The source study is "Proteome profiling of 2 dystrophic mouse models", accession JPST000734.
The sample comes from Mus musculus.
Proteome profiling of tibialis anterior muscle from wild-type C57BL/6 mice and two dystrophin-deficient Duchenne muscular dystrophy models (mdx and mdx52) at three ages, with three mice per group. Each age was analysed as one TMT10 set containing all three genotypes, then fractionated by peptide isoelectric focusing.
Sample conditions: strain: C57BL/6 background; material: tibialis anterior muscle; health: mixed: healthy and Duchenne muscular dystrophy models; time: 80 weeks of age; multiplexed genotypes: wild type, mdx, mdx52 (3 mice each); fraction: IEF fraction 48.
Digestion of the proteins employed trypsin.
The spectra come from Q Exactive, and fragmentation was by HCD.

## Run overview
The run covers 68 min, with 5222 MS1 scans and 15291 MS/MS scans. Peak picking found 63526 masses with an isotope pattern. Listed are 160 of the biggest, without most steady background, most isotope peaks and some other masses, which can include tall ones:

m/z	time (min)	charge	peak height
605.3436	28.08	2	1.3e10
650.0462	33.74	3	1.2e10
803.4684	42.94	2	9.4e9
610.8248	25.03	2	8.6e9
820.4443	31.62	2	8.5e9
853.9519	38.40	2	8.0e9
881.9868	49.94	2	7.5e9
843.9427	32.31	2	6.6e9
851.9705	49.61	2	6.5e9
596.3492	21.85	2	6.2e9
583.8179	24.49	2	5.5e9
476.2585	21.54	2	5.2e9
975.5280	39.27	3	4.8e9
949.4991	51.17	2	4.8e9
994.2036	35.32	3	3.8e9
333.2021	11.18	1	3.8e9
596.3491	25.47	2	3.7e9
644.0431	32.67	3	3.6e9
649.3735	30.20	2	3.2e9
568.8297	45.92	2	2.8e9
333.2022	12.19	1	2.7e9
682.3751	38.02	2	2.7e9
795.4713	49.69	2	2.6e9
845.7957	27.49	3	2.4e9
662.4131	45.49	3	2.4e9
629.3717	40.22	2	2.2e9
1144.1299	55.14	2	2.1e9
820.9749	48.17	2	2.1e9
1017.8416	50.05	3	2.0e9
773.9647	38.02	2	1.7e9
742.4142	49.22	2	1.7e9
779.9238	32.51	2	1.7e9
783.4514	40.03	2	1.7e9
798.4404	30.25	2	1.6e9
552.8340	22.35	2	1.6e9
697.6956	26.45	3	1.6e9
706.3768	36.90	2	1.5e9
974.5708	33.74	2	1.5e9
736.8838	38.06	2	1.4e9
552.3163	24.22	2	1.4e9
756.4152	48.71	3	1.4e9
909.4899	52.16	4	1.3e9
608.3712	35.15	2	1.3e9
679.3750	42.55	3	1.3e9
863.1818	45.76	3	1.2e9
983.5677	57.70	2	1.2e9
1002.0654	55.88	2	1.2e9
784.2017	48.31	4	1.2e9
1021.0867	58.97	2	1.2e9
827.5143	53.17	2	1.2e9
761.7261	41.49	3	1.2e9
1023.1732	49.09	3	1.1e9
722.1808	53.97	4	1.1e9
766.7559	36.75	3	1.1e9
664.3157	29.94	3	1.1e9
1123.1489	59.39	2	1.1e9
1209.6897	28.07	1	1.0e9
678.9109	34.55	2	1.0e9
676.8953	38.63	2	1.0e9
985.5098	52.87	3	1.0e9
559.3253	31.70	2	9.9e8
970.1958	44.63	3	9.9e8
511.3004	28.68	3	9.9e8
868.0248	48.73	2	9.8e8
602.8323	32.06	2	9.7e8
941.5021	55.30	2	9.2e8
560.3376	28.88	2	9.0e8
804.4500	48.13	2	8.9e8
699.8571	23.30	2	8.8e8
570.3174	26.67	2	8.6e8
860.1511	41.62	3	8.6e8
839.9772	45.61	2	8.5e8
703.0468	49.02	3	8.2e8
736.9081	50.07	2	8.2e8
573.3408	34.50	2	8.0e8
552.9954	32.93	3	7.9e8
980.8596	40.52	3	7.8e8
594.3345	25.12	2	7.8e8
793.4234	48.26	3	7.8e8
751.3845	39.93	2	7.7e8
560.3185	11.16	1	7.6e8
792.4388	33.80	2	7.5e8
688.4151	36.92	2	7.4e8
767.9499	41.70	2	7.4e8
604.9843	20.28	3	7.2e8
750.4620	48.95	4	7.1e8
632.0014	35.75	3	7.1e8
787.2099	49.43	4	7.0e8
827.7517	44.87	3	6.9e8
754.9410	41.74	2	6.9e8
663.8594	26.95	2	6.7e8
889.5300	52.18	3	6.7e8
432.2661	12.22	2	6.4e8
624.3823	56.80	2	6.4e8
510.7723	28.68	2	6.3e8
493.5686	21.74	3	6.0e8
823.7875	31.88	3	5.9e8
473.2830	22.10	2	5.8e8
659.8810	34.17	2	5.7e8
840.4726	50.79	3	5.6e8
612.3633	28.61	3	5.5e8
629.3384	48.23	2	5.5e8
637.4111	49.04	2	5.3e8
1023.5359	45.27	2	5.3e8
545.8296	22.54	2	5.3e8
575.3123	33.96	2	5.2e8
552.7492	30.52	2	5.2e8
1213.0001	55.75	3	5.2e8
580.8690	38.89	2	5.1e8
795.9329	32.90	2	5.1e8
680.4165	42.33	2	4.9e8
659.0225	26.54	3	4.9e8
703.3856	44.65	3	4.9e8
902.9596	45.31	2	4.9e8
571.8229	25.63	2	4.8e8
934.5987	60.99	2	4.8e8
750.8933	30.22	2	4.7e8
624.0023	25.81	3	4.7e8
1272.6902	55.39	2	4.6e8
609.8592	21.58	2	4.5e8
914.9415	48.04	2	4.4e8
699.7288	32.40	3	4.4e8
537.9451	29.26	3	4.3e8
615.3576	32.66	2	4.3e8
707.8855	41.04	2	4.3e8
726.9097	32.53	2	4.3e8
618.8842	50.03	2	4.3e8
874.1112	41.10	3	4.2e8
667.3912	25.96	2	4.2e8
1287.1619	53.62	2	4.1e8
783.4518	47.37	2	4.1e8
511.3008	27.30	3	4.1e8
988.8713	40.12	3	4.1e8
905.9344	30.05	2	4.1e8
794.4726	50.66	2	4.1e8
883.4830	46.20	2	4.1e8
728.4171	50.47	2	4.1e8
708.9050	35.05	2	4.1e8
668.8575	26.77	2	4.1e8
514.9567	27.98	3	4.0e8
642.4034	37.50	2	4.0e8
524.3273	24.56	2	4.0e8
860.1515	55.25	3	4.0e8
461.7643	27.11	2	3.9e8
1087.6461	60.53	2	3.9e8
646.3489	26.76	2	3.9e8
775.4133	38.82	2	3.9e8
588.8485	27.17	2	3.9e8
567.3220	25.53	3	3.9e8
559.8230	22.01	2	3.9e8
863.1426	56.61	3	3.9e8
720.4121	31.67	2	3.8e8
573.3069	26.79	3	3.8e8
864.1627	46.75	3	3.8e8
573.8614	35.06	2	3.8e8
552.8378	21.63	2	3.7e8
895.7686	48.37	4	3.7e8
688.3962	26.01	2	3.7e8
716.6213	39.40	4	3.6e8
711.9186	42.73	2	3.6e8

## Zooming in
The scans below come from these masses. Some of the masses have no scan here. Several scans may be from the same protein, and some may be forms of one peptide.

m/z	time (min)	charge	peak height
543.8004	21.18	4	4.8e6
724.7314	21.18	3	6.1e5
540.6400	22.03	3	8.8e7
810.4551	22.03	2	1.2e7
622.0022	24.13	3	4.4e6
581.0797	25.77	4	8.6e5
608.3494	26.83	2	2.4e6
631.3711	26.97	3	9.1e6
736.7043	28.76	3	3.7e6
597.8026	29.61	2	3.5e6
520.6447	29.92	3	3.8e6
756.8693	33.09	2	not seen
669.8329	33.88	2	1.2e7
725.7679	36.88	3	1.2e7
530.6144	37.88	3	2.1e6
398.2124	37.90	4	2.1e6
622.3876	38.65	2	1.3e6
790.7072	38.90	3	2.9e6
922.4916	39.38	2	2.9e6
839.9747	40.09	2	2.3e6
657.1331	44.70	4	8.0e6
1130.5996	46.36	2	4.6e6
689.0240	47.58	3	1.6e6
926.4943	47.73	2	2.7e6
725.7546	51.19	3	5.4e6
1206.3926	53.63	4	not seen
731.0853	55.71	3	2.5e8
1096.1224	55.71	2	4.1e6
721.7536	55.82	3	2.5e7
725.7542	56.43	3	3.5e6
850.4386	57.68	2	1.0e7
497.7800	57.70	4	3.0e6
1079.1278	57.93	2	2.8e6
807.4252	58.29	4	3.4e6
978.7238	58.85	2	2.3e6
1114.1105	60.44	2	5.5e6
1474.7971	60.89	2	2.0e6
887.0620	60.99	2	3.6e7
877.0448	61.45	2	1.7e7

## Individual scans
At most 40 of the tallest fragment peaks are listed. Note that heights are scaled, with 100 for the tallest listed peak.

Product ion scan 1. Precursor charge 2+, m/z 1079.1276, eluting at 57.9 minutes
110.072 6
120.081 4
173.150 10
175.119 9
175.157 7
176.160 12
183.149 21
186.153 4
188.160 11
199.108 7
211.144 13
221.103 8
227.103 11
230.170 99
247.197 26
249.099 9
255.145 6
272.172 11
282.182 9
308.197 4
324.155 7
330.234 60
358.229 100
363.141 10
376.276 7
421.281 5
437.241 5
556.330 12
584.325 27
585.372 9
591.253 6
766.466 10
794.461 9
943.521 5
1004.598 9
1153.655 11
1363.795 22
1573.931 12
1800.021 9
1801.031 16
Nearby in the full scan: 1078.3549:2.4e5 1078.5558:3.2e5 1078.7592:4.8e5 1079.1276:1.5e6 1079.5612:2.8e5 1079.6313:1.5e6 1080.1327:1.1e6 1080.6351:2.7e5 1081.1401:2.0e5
Candidates:
#1 [+229.1629]-QPEPLPLPLAASETLVPR, very likely, 90%
Source protein: Pericentriolar material 1 protein (Pcm1, Q9R0L6)
What each peak is: y1 175.12, y2 272.17, y5 585.37, y9 943.52, y11 1153.66, y13 1363.80, y15 1573.93, y17 1800.02, b1 358.23, b3 584.33, b5 794.46, b7 1004.60, y2-NH3 255.15, a1 330.23, a3 556.33, a5 766.47, internal-PL-CO 183.15, internal-PE-CO 199.11, internal-PL 211.14, internal-PE 227.10, internal-PLA 282.18, internal-PLP 308.20, internal-PEP 324.16, internal-PLPL 421.28, internal-PEPL 437.24, intact tag 230.17, y17 isotope 1801.03

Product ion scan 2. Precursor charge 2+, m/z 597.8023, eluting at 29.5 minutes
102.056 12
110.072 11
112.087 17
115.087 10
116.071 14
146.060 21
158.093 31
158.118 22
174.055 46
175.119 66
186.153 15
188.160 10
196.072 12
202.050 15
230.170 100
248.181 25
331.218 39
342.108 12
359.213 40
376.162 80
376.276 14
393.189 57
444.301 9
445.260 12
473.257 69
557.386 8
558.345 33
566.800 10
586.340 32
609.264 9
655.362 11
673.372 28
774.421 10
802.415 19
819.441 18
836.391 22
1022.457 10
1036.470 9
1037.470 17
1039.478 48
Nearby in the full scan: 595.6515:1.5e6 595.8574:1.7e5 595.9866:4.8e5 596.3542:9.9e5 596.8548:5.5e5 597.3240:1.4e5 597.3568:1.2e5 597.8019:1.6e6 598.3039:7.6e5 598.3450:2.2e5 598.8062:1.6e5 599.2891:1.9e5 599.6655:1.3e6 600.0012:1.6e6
Candidates: unassigned

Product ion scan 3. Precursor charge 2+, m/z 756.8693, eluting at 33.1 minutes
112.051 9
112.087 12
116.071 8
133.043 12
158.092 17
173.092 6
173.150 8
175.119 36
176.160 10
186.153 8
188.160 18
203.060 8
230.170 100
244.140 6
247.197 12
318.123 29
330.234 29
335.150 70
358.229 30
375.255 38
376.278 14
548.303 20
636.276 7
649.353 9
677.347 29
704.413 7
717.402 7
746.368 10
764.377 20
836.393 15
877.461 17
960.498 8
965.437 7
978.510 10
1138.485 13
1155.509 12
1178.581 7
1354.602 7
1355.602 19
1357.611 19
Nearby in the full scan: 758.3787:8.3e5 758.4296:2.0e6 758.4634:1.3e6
Candidates:
#1 [+229.1629]-QW[+3.9949]ESLTAEC[+57.0215]R, very likely, 90%
Source protein: Proteasome adapter and scaffold protein ECM29 (Ecpas, Q6PDI5)
What each peak is: y1 175.12, y2 335.15, y5 636.28, y7 836.39, y8 965.44, y9 1155.51, b1 358.23, b2 548.30, b3 677.35, b4 764.38, b5 877.46, b6 978.51, b8 1178.58, y1-NH3 158.09, y2-NH3 318.12, y9-NH3 1138.49, b4-H2O 746.37, b6-H2O 960.50, a1 330.23, a3 649.35, internal-TA 173.09, imm R-NH3 112.09, imm C(cam) 133.04, intact tag 230.17

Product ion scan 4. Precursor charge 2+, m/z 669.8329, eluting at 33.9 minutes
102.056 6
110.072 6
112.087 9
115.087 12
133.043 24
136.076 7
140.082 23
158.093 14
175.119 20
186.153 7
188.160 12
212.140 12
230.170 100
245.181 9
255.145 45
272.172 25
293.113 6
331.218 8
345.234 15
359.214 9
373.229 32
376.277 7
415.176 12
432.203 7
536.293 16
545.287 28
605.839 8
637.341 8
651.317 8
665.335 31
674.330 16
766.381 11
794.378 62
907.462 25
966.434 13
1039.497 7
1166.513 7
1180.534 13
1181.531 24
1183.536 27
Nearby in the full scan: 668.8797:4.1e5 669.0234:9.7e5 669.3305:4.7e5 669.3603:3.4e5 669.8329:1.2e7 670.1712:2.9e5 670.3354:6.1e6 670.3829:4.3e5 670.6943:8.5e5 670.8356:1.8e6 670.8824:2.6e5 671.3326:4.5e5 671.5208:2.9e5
Candidates:
#1 [+229.1629]-E[+14.0157]YEELC[+57.0215]PR, very likely, 90%
Source protein: Fibrillin-1 (Fbn1, Q61554)
What each peak is: y1 175.12, y2 272.17, y3 432.20, y4 545.29, y5 674.33, y7 966.43, b1 373.23, b2 536.29, b3 665.34, b4 794.38, b5 907.46, y1-NH3 158.09, y2-NH3 255.15, y3-NH3 415.18, a1 345.23, a3 637.34, a4 766.38, internal-YE 293.11, imm E 102.06, imm R-NH3 112.09, imm C(cam) 133.04, imm Y 136.08, intact tag 230.17

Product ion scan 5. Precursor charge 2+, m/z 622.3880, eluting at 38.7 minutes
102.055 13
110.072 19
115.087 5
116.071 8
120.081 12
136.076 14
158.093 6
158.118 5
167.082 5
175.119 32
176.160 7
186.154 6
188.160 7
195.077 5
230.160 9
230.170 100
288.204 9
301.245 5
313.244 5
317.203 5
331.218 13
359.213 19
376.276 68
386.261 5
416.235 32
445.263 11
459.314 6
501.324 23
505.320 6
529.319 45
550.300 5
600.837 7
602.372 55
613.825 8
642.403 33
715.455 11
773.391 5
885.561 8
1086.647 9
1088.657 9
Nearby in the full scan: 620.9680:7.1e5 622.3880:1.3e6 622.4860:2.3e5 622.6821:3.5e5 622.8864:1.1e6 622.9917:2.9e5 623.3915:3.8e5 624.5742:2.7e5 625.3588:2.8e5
Candidates:
#1 [+229.1629]-EGILPEK[+229.1629], near certain, 99%
Source protein: Alpha-endosulfine (Ensa, P60840)
What each peak is: y1 376.28, y2 505.32, y3 602.37, y4 715.46, y6 885.56, b1 359.21, b2 416.24, b3 529.32, b4 642.40, a1 331.22, a3 501.32, imm E 102.06, intact tag 230.17

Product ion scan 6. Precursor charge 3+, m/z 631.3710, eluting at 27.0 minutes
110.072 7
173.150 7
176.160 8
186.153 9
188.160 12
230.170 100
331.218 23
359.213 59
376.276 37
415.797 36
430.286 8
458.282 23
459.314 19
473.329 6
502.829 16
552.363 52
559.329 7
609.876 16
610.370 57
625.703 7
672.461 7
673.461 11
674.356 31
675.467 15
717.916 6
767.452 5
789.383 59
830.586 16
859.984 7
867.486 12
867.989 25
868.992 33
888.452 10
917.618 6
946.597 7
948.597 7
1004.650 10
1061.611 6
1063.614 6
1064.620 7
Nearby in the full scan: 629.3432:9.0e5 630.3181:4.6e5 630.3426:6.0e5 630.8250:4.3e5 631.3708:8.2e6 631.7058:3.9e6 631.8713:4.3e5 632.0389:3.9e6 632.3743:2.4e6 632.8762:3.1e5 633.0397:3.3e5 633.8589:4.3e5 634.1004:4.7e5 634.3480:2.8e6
Candidates:
#1 [+229.1629]-EVTDDVSSPK[+229.1629]K[+229.1629], near certain, 99%
Source protein: Triadin (Trdn, E9Q9K5)
What each peak is: y1 376.28, y3 830.59, y3^2 415.80, y4 917.62, y4^2 459.31, y5 1004.65, y5^2 502.83, y6^2 552.36, y7^2 609.88, y9^2 717.92, y10^2 767.45, b1 359.21, b2 458.28, b3 559.33, b4 674.36, b5 789.38, b6 888.45, a1 331.22, a2 430.29, intact tag 230.17

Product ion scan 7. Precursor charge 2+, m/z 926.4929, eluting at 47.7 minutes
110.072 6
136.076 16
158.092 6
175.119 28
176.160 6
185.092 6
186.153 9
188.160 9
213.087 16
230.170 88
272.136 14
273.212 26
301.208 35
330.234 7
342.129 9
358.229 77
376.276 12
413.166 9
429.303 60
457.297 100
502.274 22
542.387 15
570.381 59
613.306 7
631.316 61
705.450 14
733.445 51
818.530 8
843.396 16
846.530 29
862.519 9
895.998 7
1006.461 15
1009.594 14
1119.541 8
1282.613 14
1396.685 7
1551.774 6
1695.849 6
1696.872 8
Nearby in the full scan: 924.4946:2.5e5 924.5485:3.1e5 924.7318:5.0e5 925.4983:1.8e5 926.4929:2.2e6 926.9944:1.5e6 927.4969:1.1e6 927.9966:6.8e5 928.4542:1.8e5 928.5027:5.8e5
Candidates:
#1 [+229.1629]-AGVIYIYPDEAAANR, near certain, 99%
Source protein: AMP deaminase 1 (Ampd1, Q3V1D3)
What each peak is: y1 175.12, y5 502.27, y6 631.32, y8 843.40, y9 1006.46, y10 1119.54, y11 1282.61, y14 1551.77, b1 301.21, b2 358.23, b3 457.30, b4 570.38, b5 733.45, b6 846.53, b7 1009.59, y1-NH3 158.09, y2-NH3 272.14, y6-H2O 613.31, a1 273.21, a2 330.23, a3 429.30, a4 542.39, a5 705.45, a6 818.53, internal-PD-CO 185.09, internal-PD 213.09, internal-PDE 342.13, internal-PDEA 413.17, imm Y 136.08, intact tag 230.17

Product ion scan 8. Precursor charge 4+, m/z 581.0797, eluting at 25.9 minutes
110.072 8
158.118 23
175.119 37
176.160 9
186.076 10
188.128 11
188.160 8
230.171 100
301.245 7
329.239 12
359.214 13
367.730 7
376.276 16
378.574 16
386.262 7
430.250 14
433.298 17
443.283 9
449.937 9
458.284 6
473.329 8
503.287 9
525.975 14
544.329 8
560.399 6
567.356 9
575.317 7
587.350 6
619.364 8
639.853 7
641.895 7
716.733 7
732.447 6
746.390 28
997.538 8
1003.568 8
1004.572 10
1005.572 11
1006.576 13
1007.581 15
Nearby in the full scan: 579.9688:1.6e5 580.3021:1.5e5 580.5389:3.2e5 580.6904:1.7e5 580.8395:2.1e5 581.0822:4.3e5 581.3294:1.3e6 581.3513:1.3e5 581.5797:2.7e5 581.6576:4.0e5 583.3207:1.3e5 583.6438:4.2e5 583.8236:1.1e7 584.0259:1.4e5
Candidates:
#1 [+229.1629]-VGGTSDVEVN[+0.9840]EK[+229.1629]K[+229.1629]DR, very likely, 90%
Source protein: 60 kDa heat shock protein, mitochondrial (Hspd1, P63038)
What each peak is: y1 175.12, y5^2 567.36, y5^3 378.57, y7^3 449.94, y9^3 525.98, b1 329.24, b2 386.26, b3 443.28, b4 544.33, b6 746.39, b13-H2O^2 1007.58, a1 301.25, intact tag 230.17

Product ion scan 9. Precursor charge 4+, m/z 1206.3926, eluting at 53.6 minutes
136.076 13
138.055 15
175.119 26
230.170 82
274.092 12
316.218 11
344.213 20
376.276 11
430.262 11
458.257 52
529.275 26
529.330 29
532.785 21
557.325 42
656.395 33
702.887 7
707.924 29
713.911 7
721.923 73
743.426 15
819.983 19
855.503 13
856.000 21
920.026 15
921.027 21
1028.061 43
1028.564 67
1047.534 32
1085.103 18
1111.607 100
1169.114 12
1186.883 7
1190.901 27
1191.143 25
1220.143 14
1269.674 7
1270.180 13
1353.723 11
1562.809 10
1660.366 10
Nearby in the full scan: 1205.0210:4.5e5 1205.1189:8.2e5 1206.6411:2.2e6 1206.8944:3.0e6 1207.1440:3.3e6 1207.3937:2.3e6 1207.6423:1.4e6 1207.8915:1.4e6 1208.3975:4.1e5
Candidates:
#1 [+229.1629]-NNVVSVNK[+229.1629]EPVAETDIM[+15.9949]ATNGVVYAINTVLQPPANRPQER, very likely, 90%
Source protein: Transforming growth factor-beta-induced protein ig-h3 (Tgfbi, P82198)
What each peak is: y1 175.12, y4 529.28, y9^2 532.79, y12^2 702.89, y20^2 1111.61, b1 344.21, b2 458.26, b3 557.33, b4 656.40, b5 743.43, b9^2 721.92, b11^2 819.98, b12^2 855.50, b13^2 920.03, b15^2 1028.06, y9-NH3 1047.53, a1 316.22, a2 430.26, a3 529.33, imm Y 136.08, intact tag 230.17, b12^2 isotope 856.00, b15^2 isotope 1028.56

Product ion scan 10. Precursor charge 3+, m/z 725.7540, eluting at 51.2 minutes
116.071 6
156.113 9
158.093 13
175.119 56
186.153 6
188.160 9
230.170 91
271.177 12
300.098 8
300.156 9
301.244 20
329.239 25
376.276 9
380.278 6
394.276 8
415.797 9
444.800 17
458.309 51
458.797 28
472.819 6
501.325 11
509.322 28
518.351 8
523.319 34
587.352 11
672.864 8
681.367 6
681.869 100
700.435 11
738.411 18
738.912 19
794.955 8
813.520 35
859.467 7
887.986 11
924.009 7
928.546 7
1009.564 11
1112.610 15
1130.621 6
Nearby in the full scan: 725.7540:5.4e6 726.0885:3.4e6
Candidates:
#1 [+229.1629]-VTK[+229.1629]EEW[+15.9949]DIIEGLIR, very likely, 90%
Source protein: 2,4-dienoyl-CoA reductase [(3E)-enoyl-CoA-producing], mitochondrial (Decr1, Q9CQ62)
What each peak is: y1 175.12, y4 458.31, y5 587.35, y6 700.44, y7 813.52, y8 928.55, y9 1130.62, y13^2 924.01, b1 329.24, b3^2 394.28, b4^2 458.80, b5^2 523.32, b7^2 681.87, b8^2 738.41, b9^2 794.96, b10^2 859.47, b11^2 887.99, y1-NH3 158.09, y2-NH3 271.18, y9-H2O 1112.61, b7-H2O^2 672.86, a1 301.24, internal-IEG 300.16, intact tag 230.17, b8^2 isotope 738.91

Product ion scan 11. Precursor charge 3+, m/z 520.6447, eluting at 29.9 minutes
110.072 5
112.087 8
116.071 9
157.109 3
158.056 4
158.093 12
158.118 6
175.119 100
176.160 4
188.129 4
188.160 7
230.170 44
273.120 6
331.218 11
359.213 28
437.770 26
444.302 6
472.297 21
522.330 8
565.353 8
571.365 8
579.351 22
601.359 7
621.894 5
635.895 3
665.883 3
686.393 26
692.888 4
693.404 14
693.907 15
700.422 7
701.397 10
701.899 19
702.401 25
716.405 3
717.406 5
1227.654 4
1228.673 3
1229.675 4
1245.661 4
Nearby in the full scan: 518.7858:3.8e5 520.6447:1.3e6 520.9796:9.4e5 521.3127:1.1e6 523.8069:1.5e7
Candidates:
#1 [+229.1629]-ELVDK[+229.1629]NIDR, near certain, 99%
Source protein: Protein YIF1B (Yif1b, Q9CX30)
What each peak is: y1 175.12, y5^2 437.77, y8^2 601.36, b1 359.21, b2 472.30, b3 571.37, b4 686.39, b5^2 522.33, b6^2 579.35, b7^2 635.90, b8^2 693.40, y1-H2O 157.11, y1-NH3 158.09, y2-NH3 273.12, a1 331.22, a2 444.30, internal-DK[+229.1629]NI 700.42, imm R-NH3 112.09, intact tag 230.17, b8^2 isotope 693.91

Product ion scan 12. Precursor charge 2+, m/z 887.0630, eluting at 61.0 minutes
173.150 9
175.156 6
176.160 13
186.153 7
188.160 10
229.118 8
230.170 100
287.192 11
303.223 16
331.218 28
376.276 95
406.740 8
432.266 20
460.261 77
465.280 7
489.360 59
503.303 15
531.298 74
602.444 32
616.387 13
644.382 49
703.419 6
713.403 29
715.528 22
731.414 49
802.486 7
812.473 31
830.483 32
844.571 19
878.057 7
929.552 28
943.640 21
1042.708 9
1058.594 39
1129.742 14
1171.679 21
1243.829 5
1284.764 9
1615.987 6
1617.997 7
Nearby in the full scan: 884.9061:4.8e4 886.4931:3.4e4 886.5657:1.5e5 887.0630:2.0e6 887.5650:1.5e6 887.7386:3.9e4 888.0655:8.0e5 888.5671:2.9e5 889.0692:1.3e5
Candidates:
#1 [+229.1629]-TEALSVVELLLK[+229.1629], near certain, 99%
Source protein: Proteasome adapter and scaffold protein ECM29 (Ecpas, Q6PDI5)
What each peak is: y1 376.28, y2 489.36, y3 602.44, y4 715.53, y5 844.57, y6 943.64, y7 1042.71, y8 1129.74, b1 331.22, b2 460.26, b3 531.30, b4 644.38, b5 731.41, b6 830.48, b7 929.55, b8 1058.59, b9 1171.68, b10 1284.76, b5-H2O 713.40, b6-H2O 812.47, a1 303.22, a2 432.27, a3 503.30, a4 616.39, a5 703.42, a6 802.49, parent-H2O^2 878.06, internal-VE 229.12, intact tag 230.17

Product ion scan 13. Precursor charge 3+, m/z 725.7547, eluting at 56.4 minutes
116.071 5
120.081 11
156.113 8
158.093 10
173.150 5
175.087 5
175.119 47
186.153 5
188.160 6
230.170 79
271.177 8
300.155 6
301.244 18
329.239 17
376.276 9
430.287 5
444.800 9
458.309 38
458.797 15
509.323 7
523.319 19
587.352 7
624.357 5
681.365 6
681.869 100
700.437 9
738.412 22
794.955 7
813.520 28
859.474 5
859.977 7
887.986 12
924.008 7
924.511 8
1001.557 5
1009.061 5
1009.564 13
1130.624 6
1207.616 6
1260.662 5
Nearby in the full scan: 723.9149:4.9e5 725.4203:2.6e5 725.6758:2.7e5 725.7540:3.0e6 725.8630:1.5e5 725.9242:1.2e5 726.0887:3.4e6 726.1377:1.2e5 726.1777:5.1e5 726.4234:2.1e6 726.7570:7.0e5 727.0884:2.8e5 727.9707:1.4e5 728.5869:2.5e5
Same precursor as scan 10, but 5 min later. Shared peaks include that scan's b11^2, y1, y4, y5, y6, y7, y9 and y13^2.
Candidates:
#1 [+229.1629]-VTK[+229.1629]EEW[+15.9949]DIIEGLIR, very likely, 90%
Source protein: 2,4-dienoyl-CoA reductase [(3E)-enoyl-CoA-producing], mitochondrial (Decr1, Q9CQ62)
What each peak is: y1 175.12, y4 458.31, y5 587.35, y6 700.44, y7 813.52, y9 1130.62, y13^2 924.01, b1 329.24, b2 430.29, b4^2 458.80, b5^2 523.32, b6^2 624.36, b7^2 681.87, b8^2 738.41, b9^2 794.96, b10^2 859.47, b11^2 887.99, y1-NH3 158.09, y2-NH3 271.18, a1 301.24, internal-IEG 300.16, intact tag 230.17, b10^2 isotope 859.98, y13^2 isotope 924.51

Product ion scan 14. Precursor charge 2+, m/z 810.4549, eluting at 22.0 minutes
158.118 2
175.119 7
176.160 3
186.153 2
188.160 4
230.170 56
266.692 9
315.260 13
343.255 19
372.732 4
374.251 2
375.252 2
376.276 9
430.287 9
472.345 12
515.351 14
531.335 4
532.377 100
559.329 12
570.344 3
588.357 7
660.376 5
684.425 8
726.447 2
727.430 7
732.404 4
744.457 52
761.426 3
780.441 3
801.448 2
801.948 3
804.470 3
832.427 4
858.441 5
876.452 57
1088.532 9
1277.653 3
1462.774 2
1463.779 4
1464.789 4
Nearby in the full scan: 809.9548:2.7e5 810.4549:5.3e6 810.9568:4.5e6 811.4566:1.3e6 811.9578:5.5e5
Candidates:
#1 [+229.1629]-LSETTDPDK[+229.1629]R, near certain, 99%
Source protein: Cysteine--tRNA ligase, cytoplasmic (Cars1, Q9ER72)
What each peak is: y1 175.12, y2 532.38, y4 744.46, y9 1277.65, b1 343.26, b2 430.29, b3 559.33, b4 660.38, b5 761.43, b6 876.45, b8 1088.53, y2-NH3 515.35, y4-H2O 726.45, y4-NH3 727.43, b6-H2O 858.44, a1 315.26, a3 531.34, parent-H2O^2 801.45, parent-NH3^2 801.95, internal-PDK[+229.1629] 570.34, intact tag 230.17

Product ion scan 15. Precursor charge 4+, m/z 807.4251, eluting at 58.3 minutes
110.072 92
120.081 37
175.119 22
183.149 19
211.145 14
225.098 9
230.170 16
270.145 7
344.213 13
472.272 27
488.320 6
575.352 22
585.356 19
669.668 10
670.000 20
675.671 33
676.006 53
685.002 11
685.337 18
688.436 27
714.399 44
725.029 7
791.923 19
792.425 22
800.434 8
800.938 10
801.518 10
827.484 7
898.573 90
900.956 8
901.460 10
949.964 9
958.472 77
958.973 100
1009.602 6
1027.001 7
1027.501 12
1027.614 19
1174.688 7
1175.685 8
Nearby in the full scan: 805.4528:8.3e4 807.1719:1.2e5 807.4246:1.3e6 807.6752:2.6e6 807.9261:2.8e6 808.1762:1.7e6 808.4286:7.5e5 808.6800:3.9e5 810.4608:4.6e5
Candidates:
#1 [+229.1629]-NQLEIQNLREDW[+31.9898]DHFEPLLSSLLR, very likely, 90%
Source protein: Pyruvate dehydrogenase phosphatase regulatory subunit, mitochondrial (Pdpr, Q7TSQ8)
What each peak is: y1 175.12, y4 488.32, y5 575.35, y6 688.44, y7 801.52, y8 898.57, y9 1027.61, y10 1174.69, b1 344.21, b2 472.27, b3 585.36, b4 714.40, b5 827.48, b11^2 791.92, b12^2 900.96, b13^2 958.47, b14^2 1027.00, b14^3 685.00, y9-H2O 1009.60, b13-NH3^2 949.96, internal-PL-CO 183.15, internal-PL 211.15, imm H 110.07, imm F 120.08, intact tag 230.17, b14^3 isotope 685.34, b11^2 isotope 792.43, b12^2 isotope 901.46, b13^2 isotope 958.97, b14^2 isotope 1027.50, y10 isotope 1175.69

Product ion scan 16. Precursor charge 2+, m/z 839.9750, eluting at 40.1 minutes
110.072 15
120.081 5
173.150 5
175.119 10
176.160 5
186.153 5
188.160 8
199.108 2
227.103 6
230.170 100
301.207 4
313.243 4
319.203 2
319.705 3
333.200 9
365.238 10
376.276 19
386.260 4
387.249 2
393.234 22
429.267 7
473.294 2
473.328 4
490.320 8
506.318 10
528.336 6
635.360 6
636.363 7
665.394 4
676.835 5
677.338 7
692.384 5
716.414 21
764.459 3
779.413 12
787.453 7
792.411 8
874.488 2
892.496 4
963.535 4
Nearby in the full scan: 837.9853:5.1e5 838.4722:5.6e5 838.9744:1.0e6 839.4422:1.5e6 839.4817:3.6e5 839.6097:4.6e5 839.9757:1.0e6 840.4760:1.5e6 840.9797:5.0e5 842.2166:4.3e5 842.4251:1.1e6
Candidates:
#1 [+229.1629]-YLEGSIAPENK[+229.1629], near certain, 99%
Source protein: Peroxisomal ATPase PEX6 (Pex6, Q99LC9)
What each peak is: y1 376.28, y2 490.32, y4 716.41, y5 787.45, b1 393.23, b2 506.32, b3 635.36, b4 692.38, b5 779.41, b6 892.50, b7 963.54, y2-NH3 473.29, b6-H2O 874.49, a1 365.24, intact tag 230.17

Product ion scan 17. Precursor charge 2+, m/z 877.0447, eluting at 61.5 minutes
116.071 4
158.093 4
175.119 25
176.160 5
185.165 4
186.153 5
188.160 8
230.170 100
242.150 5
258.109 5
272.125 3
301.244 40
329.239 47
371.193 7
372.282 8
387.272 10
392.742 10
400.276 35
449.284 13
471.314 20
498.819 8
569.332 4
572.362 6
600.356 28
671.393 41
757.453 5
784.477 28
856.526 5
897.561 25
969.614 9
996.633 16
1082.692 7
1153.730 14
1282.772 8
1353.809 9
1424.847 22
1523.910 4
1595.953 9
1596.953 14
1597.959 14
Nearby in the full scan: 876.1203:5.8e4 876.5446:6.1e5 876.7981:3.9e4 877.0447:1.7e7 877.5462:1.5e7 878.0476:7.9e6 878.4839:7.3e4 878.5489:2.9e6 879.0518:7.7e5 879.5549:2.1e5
Candidates:
#1 [+229.1629]-VAAEALLVLQELVR, near certain, 99%
Source protein: Cullin-associated NEDD8-dissociated protein 2 (Cand2, Q6ZQ73)
What each peak is: y1 175.12, y3 387.27, y6 757.45, y7 856.53, y8 969.61, y9 1082.69, y10 1153.73, y11 1282.77, y12 1353.81, y13 1424.85, b1 329.24, b2 400.28, b3 471.31, b4 600.36, b5 671.39, b6 784.48, b7 897.56, b8 996.63, y1-NH3 158.09, a1 301.24, a2 372.28, a4 572.36, internal-LQ 242.15, internal-QE 258.11, internal-AAE 272.13, internal-LQE 371.19, intact tag 230.17

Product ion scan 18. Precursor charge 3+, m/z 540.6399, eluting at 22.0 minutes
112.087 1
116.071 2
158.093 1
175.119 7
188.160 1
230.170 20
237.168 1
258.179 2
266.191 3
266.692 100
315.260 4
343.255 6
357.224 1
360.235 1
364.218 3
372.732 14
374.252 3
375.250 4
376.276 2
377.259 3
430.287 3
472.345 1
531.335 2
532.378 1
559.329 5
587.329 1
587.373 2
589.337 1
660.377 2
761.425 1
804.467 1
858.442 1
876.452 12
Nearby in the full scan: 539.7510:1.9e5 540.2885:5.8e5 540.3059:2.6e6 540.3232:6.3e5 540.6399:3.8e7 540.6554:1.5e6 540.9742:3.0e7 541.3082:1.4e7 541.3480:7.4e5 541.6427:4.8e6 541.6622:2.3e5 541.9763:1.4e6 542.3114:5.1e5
The same neutral mass as scan 14, in a different charge state and at about the same time. The peaks in common include that scan's b1, b2, b3, b4, b5, b6, y1 and y2.
Candidates:
#1 [+229.1629]-LSETTDPDK[+229.1629]R, near certain, 99%
Source protein: Cysteine--tRNA ligase, cytoplasmic (Cars1, Q9ER72)
What each peak is: y1 175.12, y2 532.38, y2^2 266.69, y4^2 372.73, b1 343.26, b2 430.29, b3 559.33, b4 660.38, b5 761.43, b6 876.45, y1-NH3 158.09, y2-NH3^2 258.18, y4-NH3^2 364.22, b6-H2O 858.44, a1 315.26, a3 531.34, imm R-NH3 112.09, intact tag 230.17

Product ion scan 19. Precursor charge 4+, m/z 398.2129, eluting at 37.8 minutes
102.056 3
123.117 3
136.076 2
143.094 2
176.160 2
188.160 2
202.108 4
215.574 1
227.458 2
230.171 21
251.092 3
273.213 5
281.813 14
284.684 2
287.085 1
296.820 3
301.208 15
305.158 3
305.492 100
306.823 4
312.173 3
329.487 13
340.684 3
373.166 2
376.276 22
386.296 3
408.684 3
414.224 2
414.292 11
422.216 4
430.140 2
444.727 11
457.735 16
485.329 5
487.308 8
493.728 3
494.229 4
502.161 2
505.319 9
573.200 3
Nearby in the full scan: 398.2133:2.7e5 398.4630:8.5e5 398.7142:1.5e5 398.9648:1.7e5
Candidates:
#1 [+229.1629]-ALAAGGYDVEK[+229.1629], carrying a calcium ion in place of two protons (+37.947 Da) at an undetermined site, very likely, 90%
Source protein: Histone H1.5 (H1-5, P43276)
What each peak is: y1 376.28, y2 505.32, b1 301.21, b2 414.29, b3 485.33, y2-H2O 487.31, a1 273.21, a2 386.30, imm E 102.06, imm Y 136.08, intact tag 230.17

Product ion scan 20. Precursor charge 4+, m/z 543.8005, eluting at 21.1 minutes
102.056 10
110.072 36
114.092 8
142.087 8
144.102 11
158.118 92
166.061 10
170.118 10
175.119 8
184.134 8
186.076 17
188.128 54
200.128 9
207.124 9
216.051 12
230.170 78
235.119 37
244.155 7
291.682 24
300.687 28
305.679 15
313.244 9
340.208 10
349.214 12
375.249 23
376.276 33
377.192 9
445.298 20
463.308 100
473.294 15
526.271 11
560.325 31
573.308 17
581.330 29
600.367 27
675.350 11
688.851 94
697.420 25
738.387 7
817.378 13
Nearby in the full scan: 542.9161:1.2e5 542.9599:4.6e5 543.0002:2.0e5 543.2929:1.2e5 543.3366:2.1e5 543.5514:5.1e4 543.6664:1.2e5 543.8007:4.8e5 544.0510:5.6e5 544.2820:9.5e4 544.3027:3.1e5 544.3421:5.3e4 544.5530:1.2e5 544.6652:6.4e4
Candidates:
#1 [+229.1629]-DK[+100.0160]EDSK[+229.1629]DVPHSK[+229.1629], very likely, 85%
Source protein: Triadin (Trdn, E9Q9K5)
What each peak is: y1 376.28, y2 463.31, y3 600.37, y3^2 300.69, y4 697.42, y4^2 349.21, b2 573.31, b4 817.38, b7^2 688.85, b8^2 738.39, y2-H2O 445.30, y3-H2O^2 291.68, y4-H2O^2 340.21, internal-PH-CO 207.12, internal-PH 235.12, internal-K[+229.1629]D 473.29, internal-DSK[+229.1629] 560.33, internal-DSK[+229.1629]D 675.35, imm E 102.06, imm H 110.07, intact tag 230.17

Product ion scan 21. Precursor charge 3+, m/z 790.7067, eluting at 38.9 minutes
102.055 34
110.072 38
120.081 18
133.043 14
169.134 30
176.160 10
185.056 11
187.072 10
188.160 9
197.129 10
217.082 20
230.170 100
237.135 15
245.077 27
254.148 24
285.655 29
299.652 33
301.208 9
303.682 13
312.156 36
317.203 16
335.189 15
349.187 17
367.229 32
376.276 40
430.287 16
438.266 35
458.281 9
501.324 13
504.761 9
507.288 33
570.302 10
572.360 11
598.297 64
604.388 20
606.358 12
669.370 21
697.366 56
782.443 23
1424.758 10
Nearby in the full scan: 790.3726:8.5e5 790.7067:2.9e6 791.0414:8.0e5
Candidates:
#1 [+229.1629]-HAC[+57.0215]VPVDFEEVHVSSNADE, toss-up, 45%
Source protein: Isocitrate dehydrogenase [NAD] subunit gamma 1, mitochondrial (Idh3g, P70404), if the peptide is right
What each peak is: b1 367.23, b2 438.27, b3 598.30, b3^2 299.65, b4 697.37, b4^2 349.19, b7^2 504.76, y2-H2O 245.08, a3 570.30, a4 669.37, internal-PVD 312.16, imm E 102.06, imm H 110.07, imm F 120.08, imm C(cam) 133.04, intact tag 230.17

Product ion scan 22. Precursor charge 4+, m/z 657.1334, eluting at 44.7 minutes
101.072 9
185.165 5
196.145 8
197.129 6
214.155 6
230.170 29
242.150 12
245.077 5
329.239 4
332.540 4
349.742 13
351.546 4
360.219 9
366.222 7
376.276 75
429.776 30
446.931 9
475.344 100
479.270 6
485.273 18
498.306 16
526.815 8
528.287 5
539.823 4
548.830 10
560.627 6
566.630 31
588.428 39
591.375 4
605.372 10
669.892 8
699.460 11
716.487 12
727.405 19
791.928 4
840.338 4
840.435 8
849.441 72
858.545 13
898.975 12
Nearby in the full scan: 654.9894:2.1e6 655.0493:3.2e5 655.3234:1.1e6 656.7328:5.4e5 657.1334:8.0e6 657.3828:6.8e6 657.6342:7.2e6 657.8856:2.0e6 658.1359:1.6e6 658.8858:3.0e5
Candidates:
#1 [+229.1629]-VGK[+229.1629]DHTLEDEDVIQIVK[+229.1629], near certain, 99%
Source protein: Developmentally-regulated GTP-binding protein 1 (Drg1, P32233)
What each peak is: y1 376.28, y2 475.34, y3 588.43, y4 716.49, b1 329.24, b4 858.55, b4^2 429.78, b5^2 498.31, b5^3 332.54, b6^2 548.83, b6^3 366.22, b7^2 605.37, b8^2 669.89, b8^3 446.93, b9^2 727.41, b9^3 485.27, b10^2 791.93, b10^3 528.29, b11^2 849.44, b11^3 566.63, b12^2 898.98, y4-NH3 699.46, b6-H2O^2 539.82, b11-H2O^2 840.44, internal-IQ-CO 214.16, internal-IQ 242.15, internal-ED 245.08, imm Q 101.07, intact tag 230.17

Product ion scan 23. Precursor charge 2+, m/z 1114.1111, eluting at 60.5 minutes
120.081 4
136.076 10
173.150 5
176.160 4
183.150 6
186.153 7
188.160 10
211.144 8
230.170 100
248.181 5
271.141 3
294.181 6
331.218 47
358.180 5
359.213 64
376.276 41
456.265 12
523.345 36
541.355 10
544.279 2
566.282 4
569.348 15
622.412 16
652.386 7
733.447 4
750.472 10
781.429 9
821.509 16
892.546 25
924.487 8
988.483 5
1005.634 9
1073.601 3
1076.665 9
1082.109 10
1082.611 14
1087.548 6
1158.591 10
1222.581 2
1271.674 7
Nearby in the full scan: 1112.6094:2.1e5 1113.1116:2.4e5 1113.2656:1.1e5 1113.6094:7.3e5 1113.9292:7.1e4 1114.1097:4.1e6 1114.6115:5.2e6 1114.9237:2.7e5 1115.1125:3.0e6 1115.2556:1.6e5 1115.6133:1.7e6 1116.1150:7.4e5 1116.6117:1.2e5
Candidates:
#1 [+229.1629]-EPLM[+15.9949]EE[+14.0157]YAIAAQVFK[+229.1629], toss-up, 45%
#2 [+229.1629]-EPLM[+15.9949]E[+14.0157]EYAIAAQVFK[+229.1629], toss-up, 45%
Same sequence; the site is what is uncertain.
Source protein: AMP deaminase 1 (Ampd1, Q3V1D3)
What each peak is under the best match: y1 376.28, y2 523.35, y3 622.41, y4 750.47, y5 821.51, y6 892.55, y7 1005.63, y8 1076.67, b1 359.21, b2 456.27, b3 569.35, b6 988.48, b8 1222.58, y4-NH3 733.45, b4-CH4SO 652.39, b5-CH4SO 781.43, b6-CH4SO 924.49, b7-CH4SO 1087.55, b8-CH4SO 1158.59, b9-CH4SO 1271.67, a1 331.22, a3 541.36, parent-CH4SO^2 1082.11, internal-PL-CO 183.15, internal-PL 211.14, internal-AAQ 271.14, internal-PLM[+15.9949] 358.18, imm F 120.08, imm Y 136.08, intact tag 230.17, parent-CH4SO^2 isotope 1082.61

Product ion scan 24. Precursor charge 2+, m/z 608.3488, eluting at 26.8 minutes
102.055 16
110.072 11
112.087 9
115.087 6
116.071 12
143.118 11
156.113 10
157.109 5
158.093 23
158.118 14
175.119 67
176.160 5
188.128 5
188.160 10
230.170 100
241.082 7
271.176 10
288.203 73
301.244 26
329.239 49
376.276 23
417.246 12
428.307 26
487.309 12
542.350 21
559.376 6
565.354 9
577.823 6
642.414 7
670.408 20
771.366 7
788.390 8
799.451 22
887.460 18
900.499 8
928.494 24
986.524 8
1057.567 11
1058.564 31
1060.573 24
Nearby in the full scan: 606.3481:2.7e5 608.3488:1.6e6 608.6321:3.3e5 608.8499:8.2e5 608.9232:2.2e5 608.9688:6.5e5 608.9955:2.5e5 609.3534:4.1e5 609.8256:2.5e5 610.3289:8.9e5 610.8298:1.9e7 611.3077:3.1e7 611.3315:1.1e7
Candidates:
#1 [+229.1629]-VVNQEELR, near certain, 99%
Source protein: Zinc finger protein 830 (Znf830, Q8R1N0)
What each peak is: y1 175.12, y2 288.20, y3 417.25, y6 788.39, y7 887.46, b1 329.24, b2 428.31, b3 542.35, b4 670.41, b5 799.45, b6 928.49, y1-H2O 157.11, y1-NH3 158.09, y2-NH3 271.18, y6-NH3 771.37, a1 301.24, a4 642.41, a6 900.50, imm E 102.06, imm R-NH3 112.09, intact tag 230.17

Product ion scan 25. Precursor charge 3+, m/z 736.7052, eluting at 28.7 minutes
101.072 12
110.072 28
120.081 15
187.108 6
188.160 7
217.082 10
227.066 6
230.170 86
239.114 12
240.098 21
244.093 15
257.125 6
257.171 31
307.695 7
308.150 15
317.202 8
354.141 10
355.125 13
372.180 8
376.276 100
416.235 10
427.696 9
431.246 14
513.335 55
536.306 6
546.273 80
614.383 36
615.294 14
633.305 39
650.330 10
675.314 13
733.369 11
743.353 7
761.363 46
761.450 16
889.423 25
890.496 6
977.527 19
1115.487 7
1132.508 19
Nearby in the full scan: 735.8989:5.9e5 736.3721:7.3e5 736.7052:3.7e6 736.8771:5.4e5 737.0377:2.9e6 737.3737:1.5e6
Candidates:
#1 [+229.1629]-SNDSQQQDVSEFTHK[+229.1629], near certain, 99%
Source protein: Ubiquitin carboxyl-terminal hydrolase 25 (Usp25, P57080)
What each peak is: y1 376.28, y2 513.34, y2^2 257.17, y3 614.38, y3^2 307.70, y4 761.45, y5 890.50, y6 977.53, b1 317.20, b2 431.25, b3 546.27, b4 633.31, b5 761.36, b6 889.42, b8 1132.51, b4-H2O 615.29, b5-H2O 743.35, b8-NH3 1115.49, a5 733.37, internal-VS 187.11, internal-SE 217.08, internal-TH 239.11, internal-QD 244.09, internal-QQ 257.13, imm Q 101.07, imm H 110.07, imm F 120.08, intact tag 230.17

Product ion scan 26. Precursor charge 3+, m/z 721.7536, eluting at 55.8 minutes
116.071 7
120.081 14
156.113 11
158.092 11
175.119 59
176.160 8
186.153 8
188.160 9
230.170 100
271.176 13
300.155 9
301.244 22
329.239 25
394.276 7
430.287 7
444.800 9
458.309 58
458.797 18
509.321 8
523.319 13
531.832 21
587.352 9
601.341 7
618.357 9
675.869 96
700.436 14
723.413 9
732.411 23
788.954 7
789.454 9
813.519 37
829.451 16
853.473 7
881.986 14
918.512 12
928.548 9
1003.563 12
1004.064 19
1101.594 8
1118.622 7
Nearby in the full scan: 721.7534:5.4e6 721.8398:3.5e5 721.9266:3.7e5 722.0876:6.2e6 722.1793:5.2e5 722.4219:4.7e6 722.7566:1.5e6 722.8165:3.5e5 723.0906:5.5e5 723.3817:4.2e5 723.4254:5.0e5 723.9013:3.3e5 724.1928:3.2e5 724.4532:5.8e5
Compared with scan 10, the neutral mass is about 12.00 Da lighter. The peaks in common include that scan's b4^2, b5^2, y1, y4, y5, y6, y7 and y8. Moved by the same mass, divided by the ion's charge: that scan's b7^2 to 675.87, b8^2 to 732.41, b9^2 to 788.95, b10^2 to 853.47, b11^2 to 881.99.
Candidates:
#1 [+229.1629]-VTK[+229.1629]EEW[+3.9949]DIIEGLIR, very likely, 90%
Source protein: 2,4-dienoyl-CoA reductase [(3E)-enoyl-CoA-producing], mitochondrial (Decr1, Q9CQ62)
What each peak is: y1 175.12, y4 458.31, y5 587.35, y6 700.44, y7 813.52, y8 928.55, y9 1118.62, b1 329.24, b2 430.29, b3^2 394.28, b4^2 458.80, b5^2 523.32, b6^2 618.36, b7^2 675.87, b8^2 732.41, b9^2 788.95, b10^2 853.47, b11^2 881.99, y1-NH3 158.09, y2-NH3 271.18, y9-NH3 1101.59, b8-H2O^2 723.41, a1 301.24, internal-IEG 300.16, intact tag 230.17, b9^2 isotope 789.45

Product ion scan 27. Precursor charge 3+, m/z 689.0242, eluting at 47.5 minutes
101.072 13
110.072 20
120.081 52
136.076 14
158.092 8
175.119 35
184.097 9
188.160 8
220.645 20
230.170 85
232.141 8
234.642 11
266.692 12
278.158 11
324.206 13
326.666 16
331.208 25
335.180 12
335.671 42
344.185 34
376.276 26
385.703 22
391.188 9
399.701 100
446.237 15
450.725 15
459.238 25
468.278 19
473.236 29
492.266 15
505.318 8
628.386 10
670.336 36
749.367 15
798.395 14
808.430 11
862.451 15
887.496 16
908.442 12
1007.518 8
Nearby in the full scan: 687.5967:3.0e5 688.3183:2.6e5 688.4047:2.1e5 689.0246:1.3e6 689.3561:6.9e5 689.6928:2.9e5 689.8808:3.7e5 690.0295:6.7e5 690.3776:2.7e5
Candidates:
#1 [+229.1629]-THSDQFLVSFK[+100.0160]DVGR, very likely, 85%
Source protein: ATP synthase F(1) complex subunit gamma, mitochondrial (Atp5f1c, Q91VR2)
What each peak is: y1 175.12, y2 232.14, y3 331.21, y4 446.24, y7 908.44, y8 1007.52, b2 468.28, b2^2 234.64, b3^2 278.16, b4 670.34, b4^2 335.67, b5 798.40, b5^2 399.70, b6^2 473.24, y1-NH3 158.09, b4-H2O^2 326.67, b5-NH3^2 391.19, imm Q 101.07, imm H 110.07, imm F 120.08, intact tag 230.17

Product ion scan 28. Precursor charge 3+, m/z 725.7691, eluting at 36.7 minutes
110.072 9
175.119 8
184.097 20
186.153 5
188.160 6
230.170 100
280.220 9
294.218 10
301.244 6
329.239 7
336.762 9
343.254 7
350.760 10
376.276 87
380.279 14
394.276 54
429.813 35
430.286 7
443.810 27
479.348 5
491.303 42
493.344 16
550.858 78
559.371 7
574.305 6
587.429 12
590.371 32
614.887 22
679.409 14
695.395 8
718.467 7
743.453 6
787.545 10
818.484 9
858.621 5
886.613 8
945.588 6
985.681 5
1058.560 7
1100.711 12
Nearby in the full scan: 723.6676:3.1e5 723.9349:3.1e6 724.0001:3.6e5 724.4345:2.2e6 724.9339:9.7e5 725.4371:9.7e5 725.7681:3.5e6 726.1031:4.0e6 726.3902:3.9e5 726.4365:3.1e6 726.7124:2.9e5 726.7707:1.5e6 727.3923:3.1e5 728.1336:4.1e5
Candidates:
#1 [+229.1629]-K[+229.1629]LSVVDQEK[+100.0160]VDK[+229.1629], very likely, 90%
Source protein: Beta-enolase (Eno3, P21550)
What each peak is: y1 376.28, y2 491.30, y3 590.37, y4 818.48, b1 587.43, b1^2 294.22, b2^2 350.76, b3 787.55, b3^2 394.28, b4 886.61, b4^2 443.81, b5 985.68, b5^2 493.34, b6 1100.71, b6^2 550.86, b7^2 614.89, b8^2 679.41, y6-NH3 1058.56, a4 858.62, intact tag 230.17

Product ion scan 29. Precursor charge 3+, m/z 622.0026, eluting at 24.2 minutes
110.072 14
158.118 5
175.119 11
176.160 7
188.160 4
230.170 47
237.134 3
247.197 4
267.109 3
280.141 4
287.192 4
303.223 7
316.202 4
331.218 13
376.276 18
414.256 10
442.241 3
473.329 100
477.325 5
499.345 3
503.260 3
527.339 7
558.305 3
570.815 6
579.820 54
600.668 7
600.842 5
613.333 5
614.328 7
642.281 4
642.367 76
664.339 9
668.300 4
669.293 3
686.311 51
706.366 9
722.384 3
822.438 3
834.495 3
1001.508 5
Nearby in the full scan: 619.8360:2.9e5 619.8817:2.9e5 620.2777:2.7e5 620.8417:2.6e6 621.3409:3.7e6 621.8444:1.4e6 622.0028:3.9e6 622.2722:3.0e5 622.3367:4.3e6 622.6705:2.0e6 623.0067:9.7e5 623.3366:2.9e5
Candidates:
#1 [+229.1629]-TM[+15.9949]IDPTSREDPK[+229.1629], very likely, 90%
Source protein: Beta-parvin (Parvb, Q9ES46)
What each peak is: y1 376.28, y2 473.33, y8^2 579.82, b1 331.22, b4 706.37, y8-H2O^2 570.82, b2-CH4SO 414.26, b3-CH4SO 527.34, b4-CH4SO 642.37, a1 303.22, parent-CH4SO^3 600.67, internal-PTSR 442.24, internal-PTSRED 686.31, intact tag 230.17

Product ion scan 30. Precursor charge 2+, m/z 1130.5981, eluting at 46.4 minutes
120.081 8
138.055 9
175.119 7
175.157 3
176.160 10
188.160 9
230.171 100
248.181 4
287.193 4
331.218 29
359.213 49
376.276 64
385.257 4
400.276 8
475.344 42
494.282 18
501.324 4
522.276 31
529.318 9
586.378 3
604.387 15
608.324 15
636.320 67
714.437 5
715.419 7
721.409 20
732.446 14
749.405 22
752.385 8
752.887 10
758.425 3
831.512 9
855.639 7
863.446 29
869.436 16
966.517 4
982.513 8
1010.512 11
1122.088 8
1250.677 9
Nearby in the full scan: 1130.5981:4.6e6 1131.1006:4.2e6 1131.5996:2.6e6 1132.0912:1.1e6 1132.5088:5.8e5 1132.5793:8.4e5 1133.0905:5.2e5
Candidates:
#1 [+229.1629]-EYNLNFSGSSTVQEVK[+229.1629], near certain, 99%
Source protein: FAS-associated factor 1 (Faf1, P54731)
What each peak is: y1 376.28, y2 475.34, y3 604.39, y4 732.45, y5 831.51, y10 1250.68, b1 359.21, b2 522.28, b3 636.32, b4 749.41, b5 863.45, b6 1010.51, y3-H2O 586.38, y4-H2O 714.44, y4-NH3 715.42, a1 331.22, a2 494.28, a3 608.32, a4 721.41, parent-NH3^2 1122.09, imm F 120.08, intact tag 230.17

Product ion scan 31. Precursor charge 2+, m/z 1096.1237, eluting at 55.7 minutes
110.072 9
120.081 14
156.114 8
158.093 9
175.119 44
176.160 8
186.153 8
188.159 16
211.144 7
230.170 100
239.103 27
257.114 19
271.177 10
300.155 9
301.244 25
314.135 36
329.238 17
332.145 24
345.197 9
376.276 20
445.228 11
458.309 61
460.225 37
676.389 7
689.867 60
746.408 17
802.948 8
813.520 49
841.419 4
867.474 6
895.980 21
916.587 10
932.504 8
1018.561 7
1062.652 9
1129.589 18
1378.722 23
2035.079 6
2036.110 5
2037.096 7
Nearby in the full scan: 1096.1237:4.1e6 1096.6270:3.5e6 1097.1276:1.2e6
Relative to scan 13, the neutral mass is about 15.99 Da heavier. Recurring here: scan 13's b1, y1, y4 and y7. Moved by the same mass, divided by the ion's charge: that scan's b7^2 to 689.87, b8^2 to 746.41, b9^2 to 802.95, b10^2 to 867.47, b11^2 to 895.98.
Candidates:
#1 [+229.1629]-VTK[+229.1629]EEW[+31.9898]DIIEGLIR, very likely, 85%
Source protein: 2,4-dienoyl-CoA reductase [(3E)-enoyl-CoA-producing], mitochondrial (Decr1, Q9CQ62)
What each peak is: y1 175.12, y4 458.31, y7 813.52, b1 329.24, b4 916.59, b7 1378.72, b7^2 689.87, b8^2 746.41, b9^2 802.95, b10^2 867.47, b11^2 895.98, y1-NH3 158.09, y2-NH3 271.18, y9-NH3 1129.59, a1 301.24, internal-IEG 300.16, intact tag 230.17

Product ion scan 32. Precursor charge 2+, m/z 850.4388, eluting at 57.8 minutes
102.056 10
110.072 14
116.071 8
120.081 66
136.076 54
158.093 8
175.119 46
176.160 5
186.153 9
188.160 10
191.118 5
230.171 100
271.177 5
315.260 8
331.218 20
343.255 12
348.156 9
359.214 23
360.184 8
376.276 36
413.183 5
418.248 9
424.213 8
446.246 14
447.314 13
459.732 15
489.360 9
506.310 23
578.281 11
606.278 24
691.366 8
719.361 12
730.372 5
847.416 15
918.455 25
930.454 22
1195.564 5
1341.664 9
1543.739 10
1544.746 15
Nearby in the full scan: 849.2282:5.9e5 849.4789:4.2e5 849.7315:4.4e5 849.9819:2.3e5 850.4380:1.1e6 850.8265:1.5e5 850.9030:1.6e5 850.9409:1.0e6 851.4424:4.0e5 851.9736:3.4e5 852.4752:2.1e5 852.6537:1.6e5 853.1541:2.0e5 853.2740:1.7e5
Candidates:
#1 [+229.1629]-ESC[+57.0215]LQAFEAFLR, near certain, 99%
Source protein: Cullin-associated NEDD8-dissociated protein 2 (Cand2, Q6ZQ73)
What each peak is: y1 175.12, y4 506.31, y11 1341.66, b1 359.21, b2 446.25, b3 606.28, b4 719.36, b5 847.42, b6 918.46, y1-NH3 158.09, y2-NH3 271.18, a1 331.22, a2 418.25, a3 578.28, a4 691.37, internal-AFE 348.16, imm E 102.06, imm F 120.08, intact tag 230.17

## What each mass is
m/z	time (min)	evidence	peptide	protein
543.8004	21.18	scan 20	[+229.1629]-DK[+100.0160]EDSK[+229.1629]DVPHSK[+229.1629]	Trdn
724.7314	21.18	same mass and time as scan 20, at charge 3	[+229.1629]-DK[+100.0160]EDSK[+229.1629]DVPHSK[+229.1629]	Trdn
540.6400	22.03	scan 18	[+229.1629]-LSETTDPDK[+229.1629]R	Cars1
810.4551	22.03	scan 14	[+229.1629]-LSETTDPDK[+229.1629]R	Cars1
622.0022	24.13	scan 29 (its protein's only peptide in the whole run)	[+229.1629]-TM[+15.9949]IDPTSREDPK[+229.1629]	Parvb (rests on one peptide)
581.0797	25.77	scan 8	[+229.1629]-VGGTSDVEVN[+0.9840]EK[+229.1629]K[+229.1629]DR	Hspd1
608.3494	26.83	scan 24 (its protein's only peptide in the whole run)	[+229.1629]-VVNQEELR	Znf830 (rests on one peptide)
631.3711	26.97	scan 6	[+229.1629]-EVTDDVSSPK[+229.1629]K[+229.1629]	Trdn
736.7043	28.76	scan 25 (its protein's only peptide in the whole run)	[+229.1629]-SNDSQQQDVSEFTHK[+229.1629]	Usp25 (rests on one peptide)
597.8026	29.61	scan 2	unknown	-
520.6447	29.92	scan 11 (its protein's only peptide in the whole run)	[+229.1629]-ELVDK[+229.1629]NIDR	Yif1b (rests on one peptide)
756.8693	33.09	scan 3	[+229.1629]-QW[+3.9949]ESLTAEC[+57.0215]R	Ecpas
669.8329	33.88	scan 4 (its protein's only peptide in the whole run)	[+229.1629]-E[+14.0157]YEELC[+57.0215]PR	Fbn1 (rests on one peptide)
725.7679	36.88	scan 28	[+229.1629]-K[+229.1629]LSVVDQEK[+100.0160]VDK[+229.1629]	Eno3
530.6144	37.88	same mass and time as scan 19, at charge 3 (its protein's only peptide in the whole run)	[+229.1629]-ALAAGGYDVEK[+229.1629] and a calcium ion in place of two protons (+37.947 Da), position not fixed by the fragments	H1-5 (rests on one peptide)
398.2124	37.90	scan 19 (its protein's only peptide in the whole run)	[+229.1629]-ALAAGGYDVEK[+229.1629] plus a calcium ion in place of two protons (+37.947 Da), site not determined	H1-5 (rests on one peptide)
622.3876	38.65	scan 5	[+229.1629]-EGILPEK[+229.1629]	Ensa
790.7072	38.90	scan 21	[+229.1629]-HAC[+57.0215]VPVDFEEVHVSSNADE (only a guess)	Idh3g, if the peptide is right
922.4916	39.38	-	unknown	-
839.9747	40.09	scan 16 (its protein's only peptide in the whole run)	[+229.1629]-YLEGSIAPENK[+229.1629]	Pex6 (rests on one peptide)
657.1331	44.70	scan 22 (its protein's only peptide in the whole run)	[+229.1629]-VGK[+229.1629]DHTLEDEDVIQIVK[+229.1629]	Drg1 (rests on one peptide)
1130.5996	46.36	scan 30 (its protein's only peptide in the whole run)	[+229.1629]-EYNLNFSGSSTVQEVK[+229.1629]	Faf1 (rests on one peptide)
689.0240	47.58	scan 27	[+229.1629]-THSDQFLVSFK[+100.0160]DVGR	Atp5f1c
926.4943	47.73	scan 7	[+229.1629]-AGVIYIYPDEAAANR	Ampd1
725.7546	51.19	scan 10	[+229.1629]-VTK[+229.1629]EEW[+15.9949]DIIEGLIR	Decr1
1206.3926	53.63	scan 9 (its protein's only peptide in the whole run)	[+229.1629]-NNVVSVNK[+229.1629]EPVAETDIM[+15.9949]ATNGVVYAINTVLQPPANRPQER	Tgfbi (rests on one peptide)
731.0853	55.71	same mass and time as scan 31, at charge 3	[+229.1629]-VTK[+229.1629]EEW[+31.9898]DIIEGLIR	Decr1
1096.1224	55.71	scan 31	[+229.1629]-VTK[+229.1629]EEW[+31.9898]DIIEGLIR	Decr1
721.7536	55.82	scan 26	[+229.1629]-VTK[+229.1629]EEW[+3.9949]DIIEGLIR	Decr1
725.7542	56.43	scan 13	[+229.1629]-VTK[+229.1629]EEW[+15.9949]DIIEGLIR	Decr1
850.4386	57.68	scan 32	[+229.1629]-ESC[+57.0215]LQAFEAFLR	Cand2
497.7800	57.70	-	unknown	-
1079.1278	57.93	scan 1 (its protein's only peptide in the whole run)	[+229.1629]-QPEPLPLPLAASETLVPR	Pcm1 (rests on one peptide)
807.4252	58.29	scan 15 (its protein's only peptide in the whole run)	[+229.1629]-NQLEIQNLREDW[+31.9898]DHFEPLLSSLLR	Pdpr (rests on one peptide)
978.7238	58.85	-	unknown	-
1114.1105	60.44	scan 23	[+229.1629]-EPLM[+15.9949]EE[+14.0157]YAIAAQVFK[+229.1629] (site uncertain)	Ampd1
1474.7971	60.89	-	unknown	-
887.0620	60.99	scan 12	[+229.1629]-TEALSVVELLLK[+229.1629]	Ecpas
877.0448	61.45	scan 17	[+229.1629]-VAAEALLVLQELVR	Cand2

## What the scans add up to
- Scans 3 and 12: 2 peptides of Proteasome adapter and scaffold protein ECM29 (Ecpas, Q6PDI5). These scans cover residues 1780-1791 and 1798-1807 of its 1840 residues.
- Scans 6 and 20: 2 peptides of Triadin (Trdn, E9Q9K5). These scans cover residues 620-631 and 635-645 of its 693 residues.
- Scans 7 and 23: 2 peptides of AMP deaminase 1 (Ampd1, Q3V1D3). These scans cover residues 210-224 and 657-671 of its 745 residues.
- Scans 17 and 32: 2 peptides of Cullin-associated NEDD8-dissociated protein 2 (Cand2, Q6ZQ73). These scans cover residues 276-287 and 536-549 of its 1235 residues.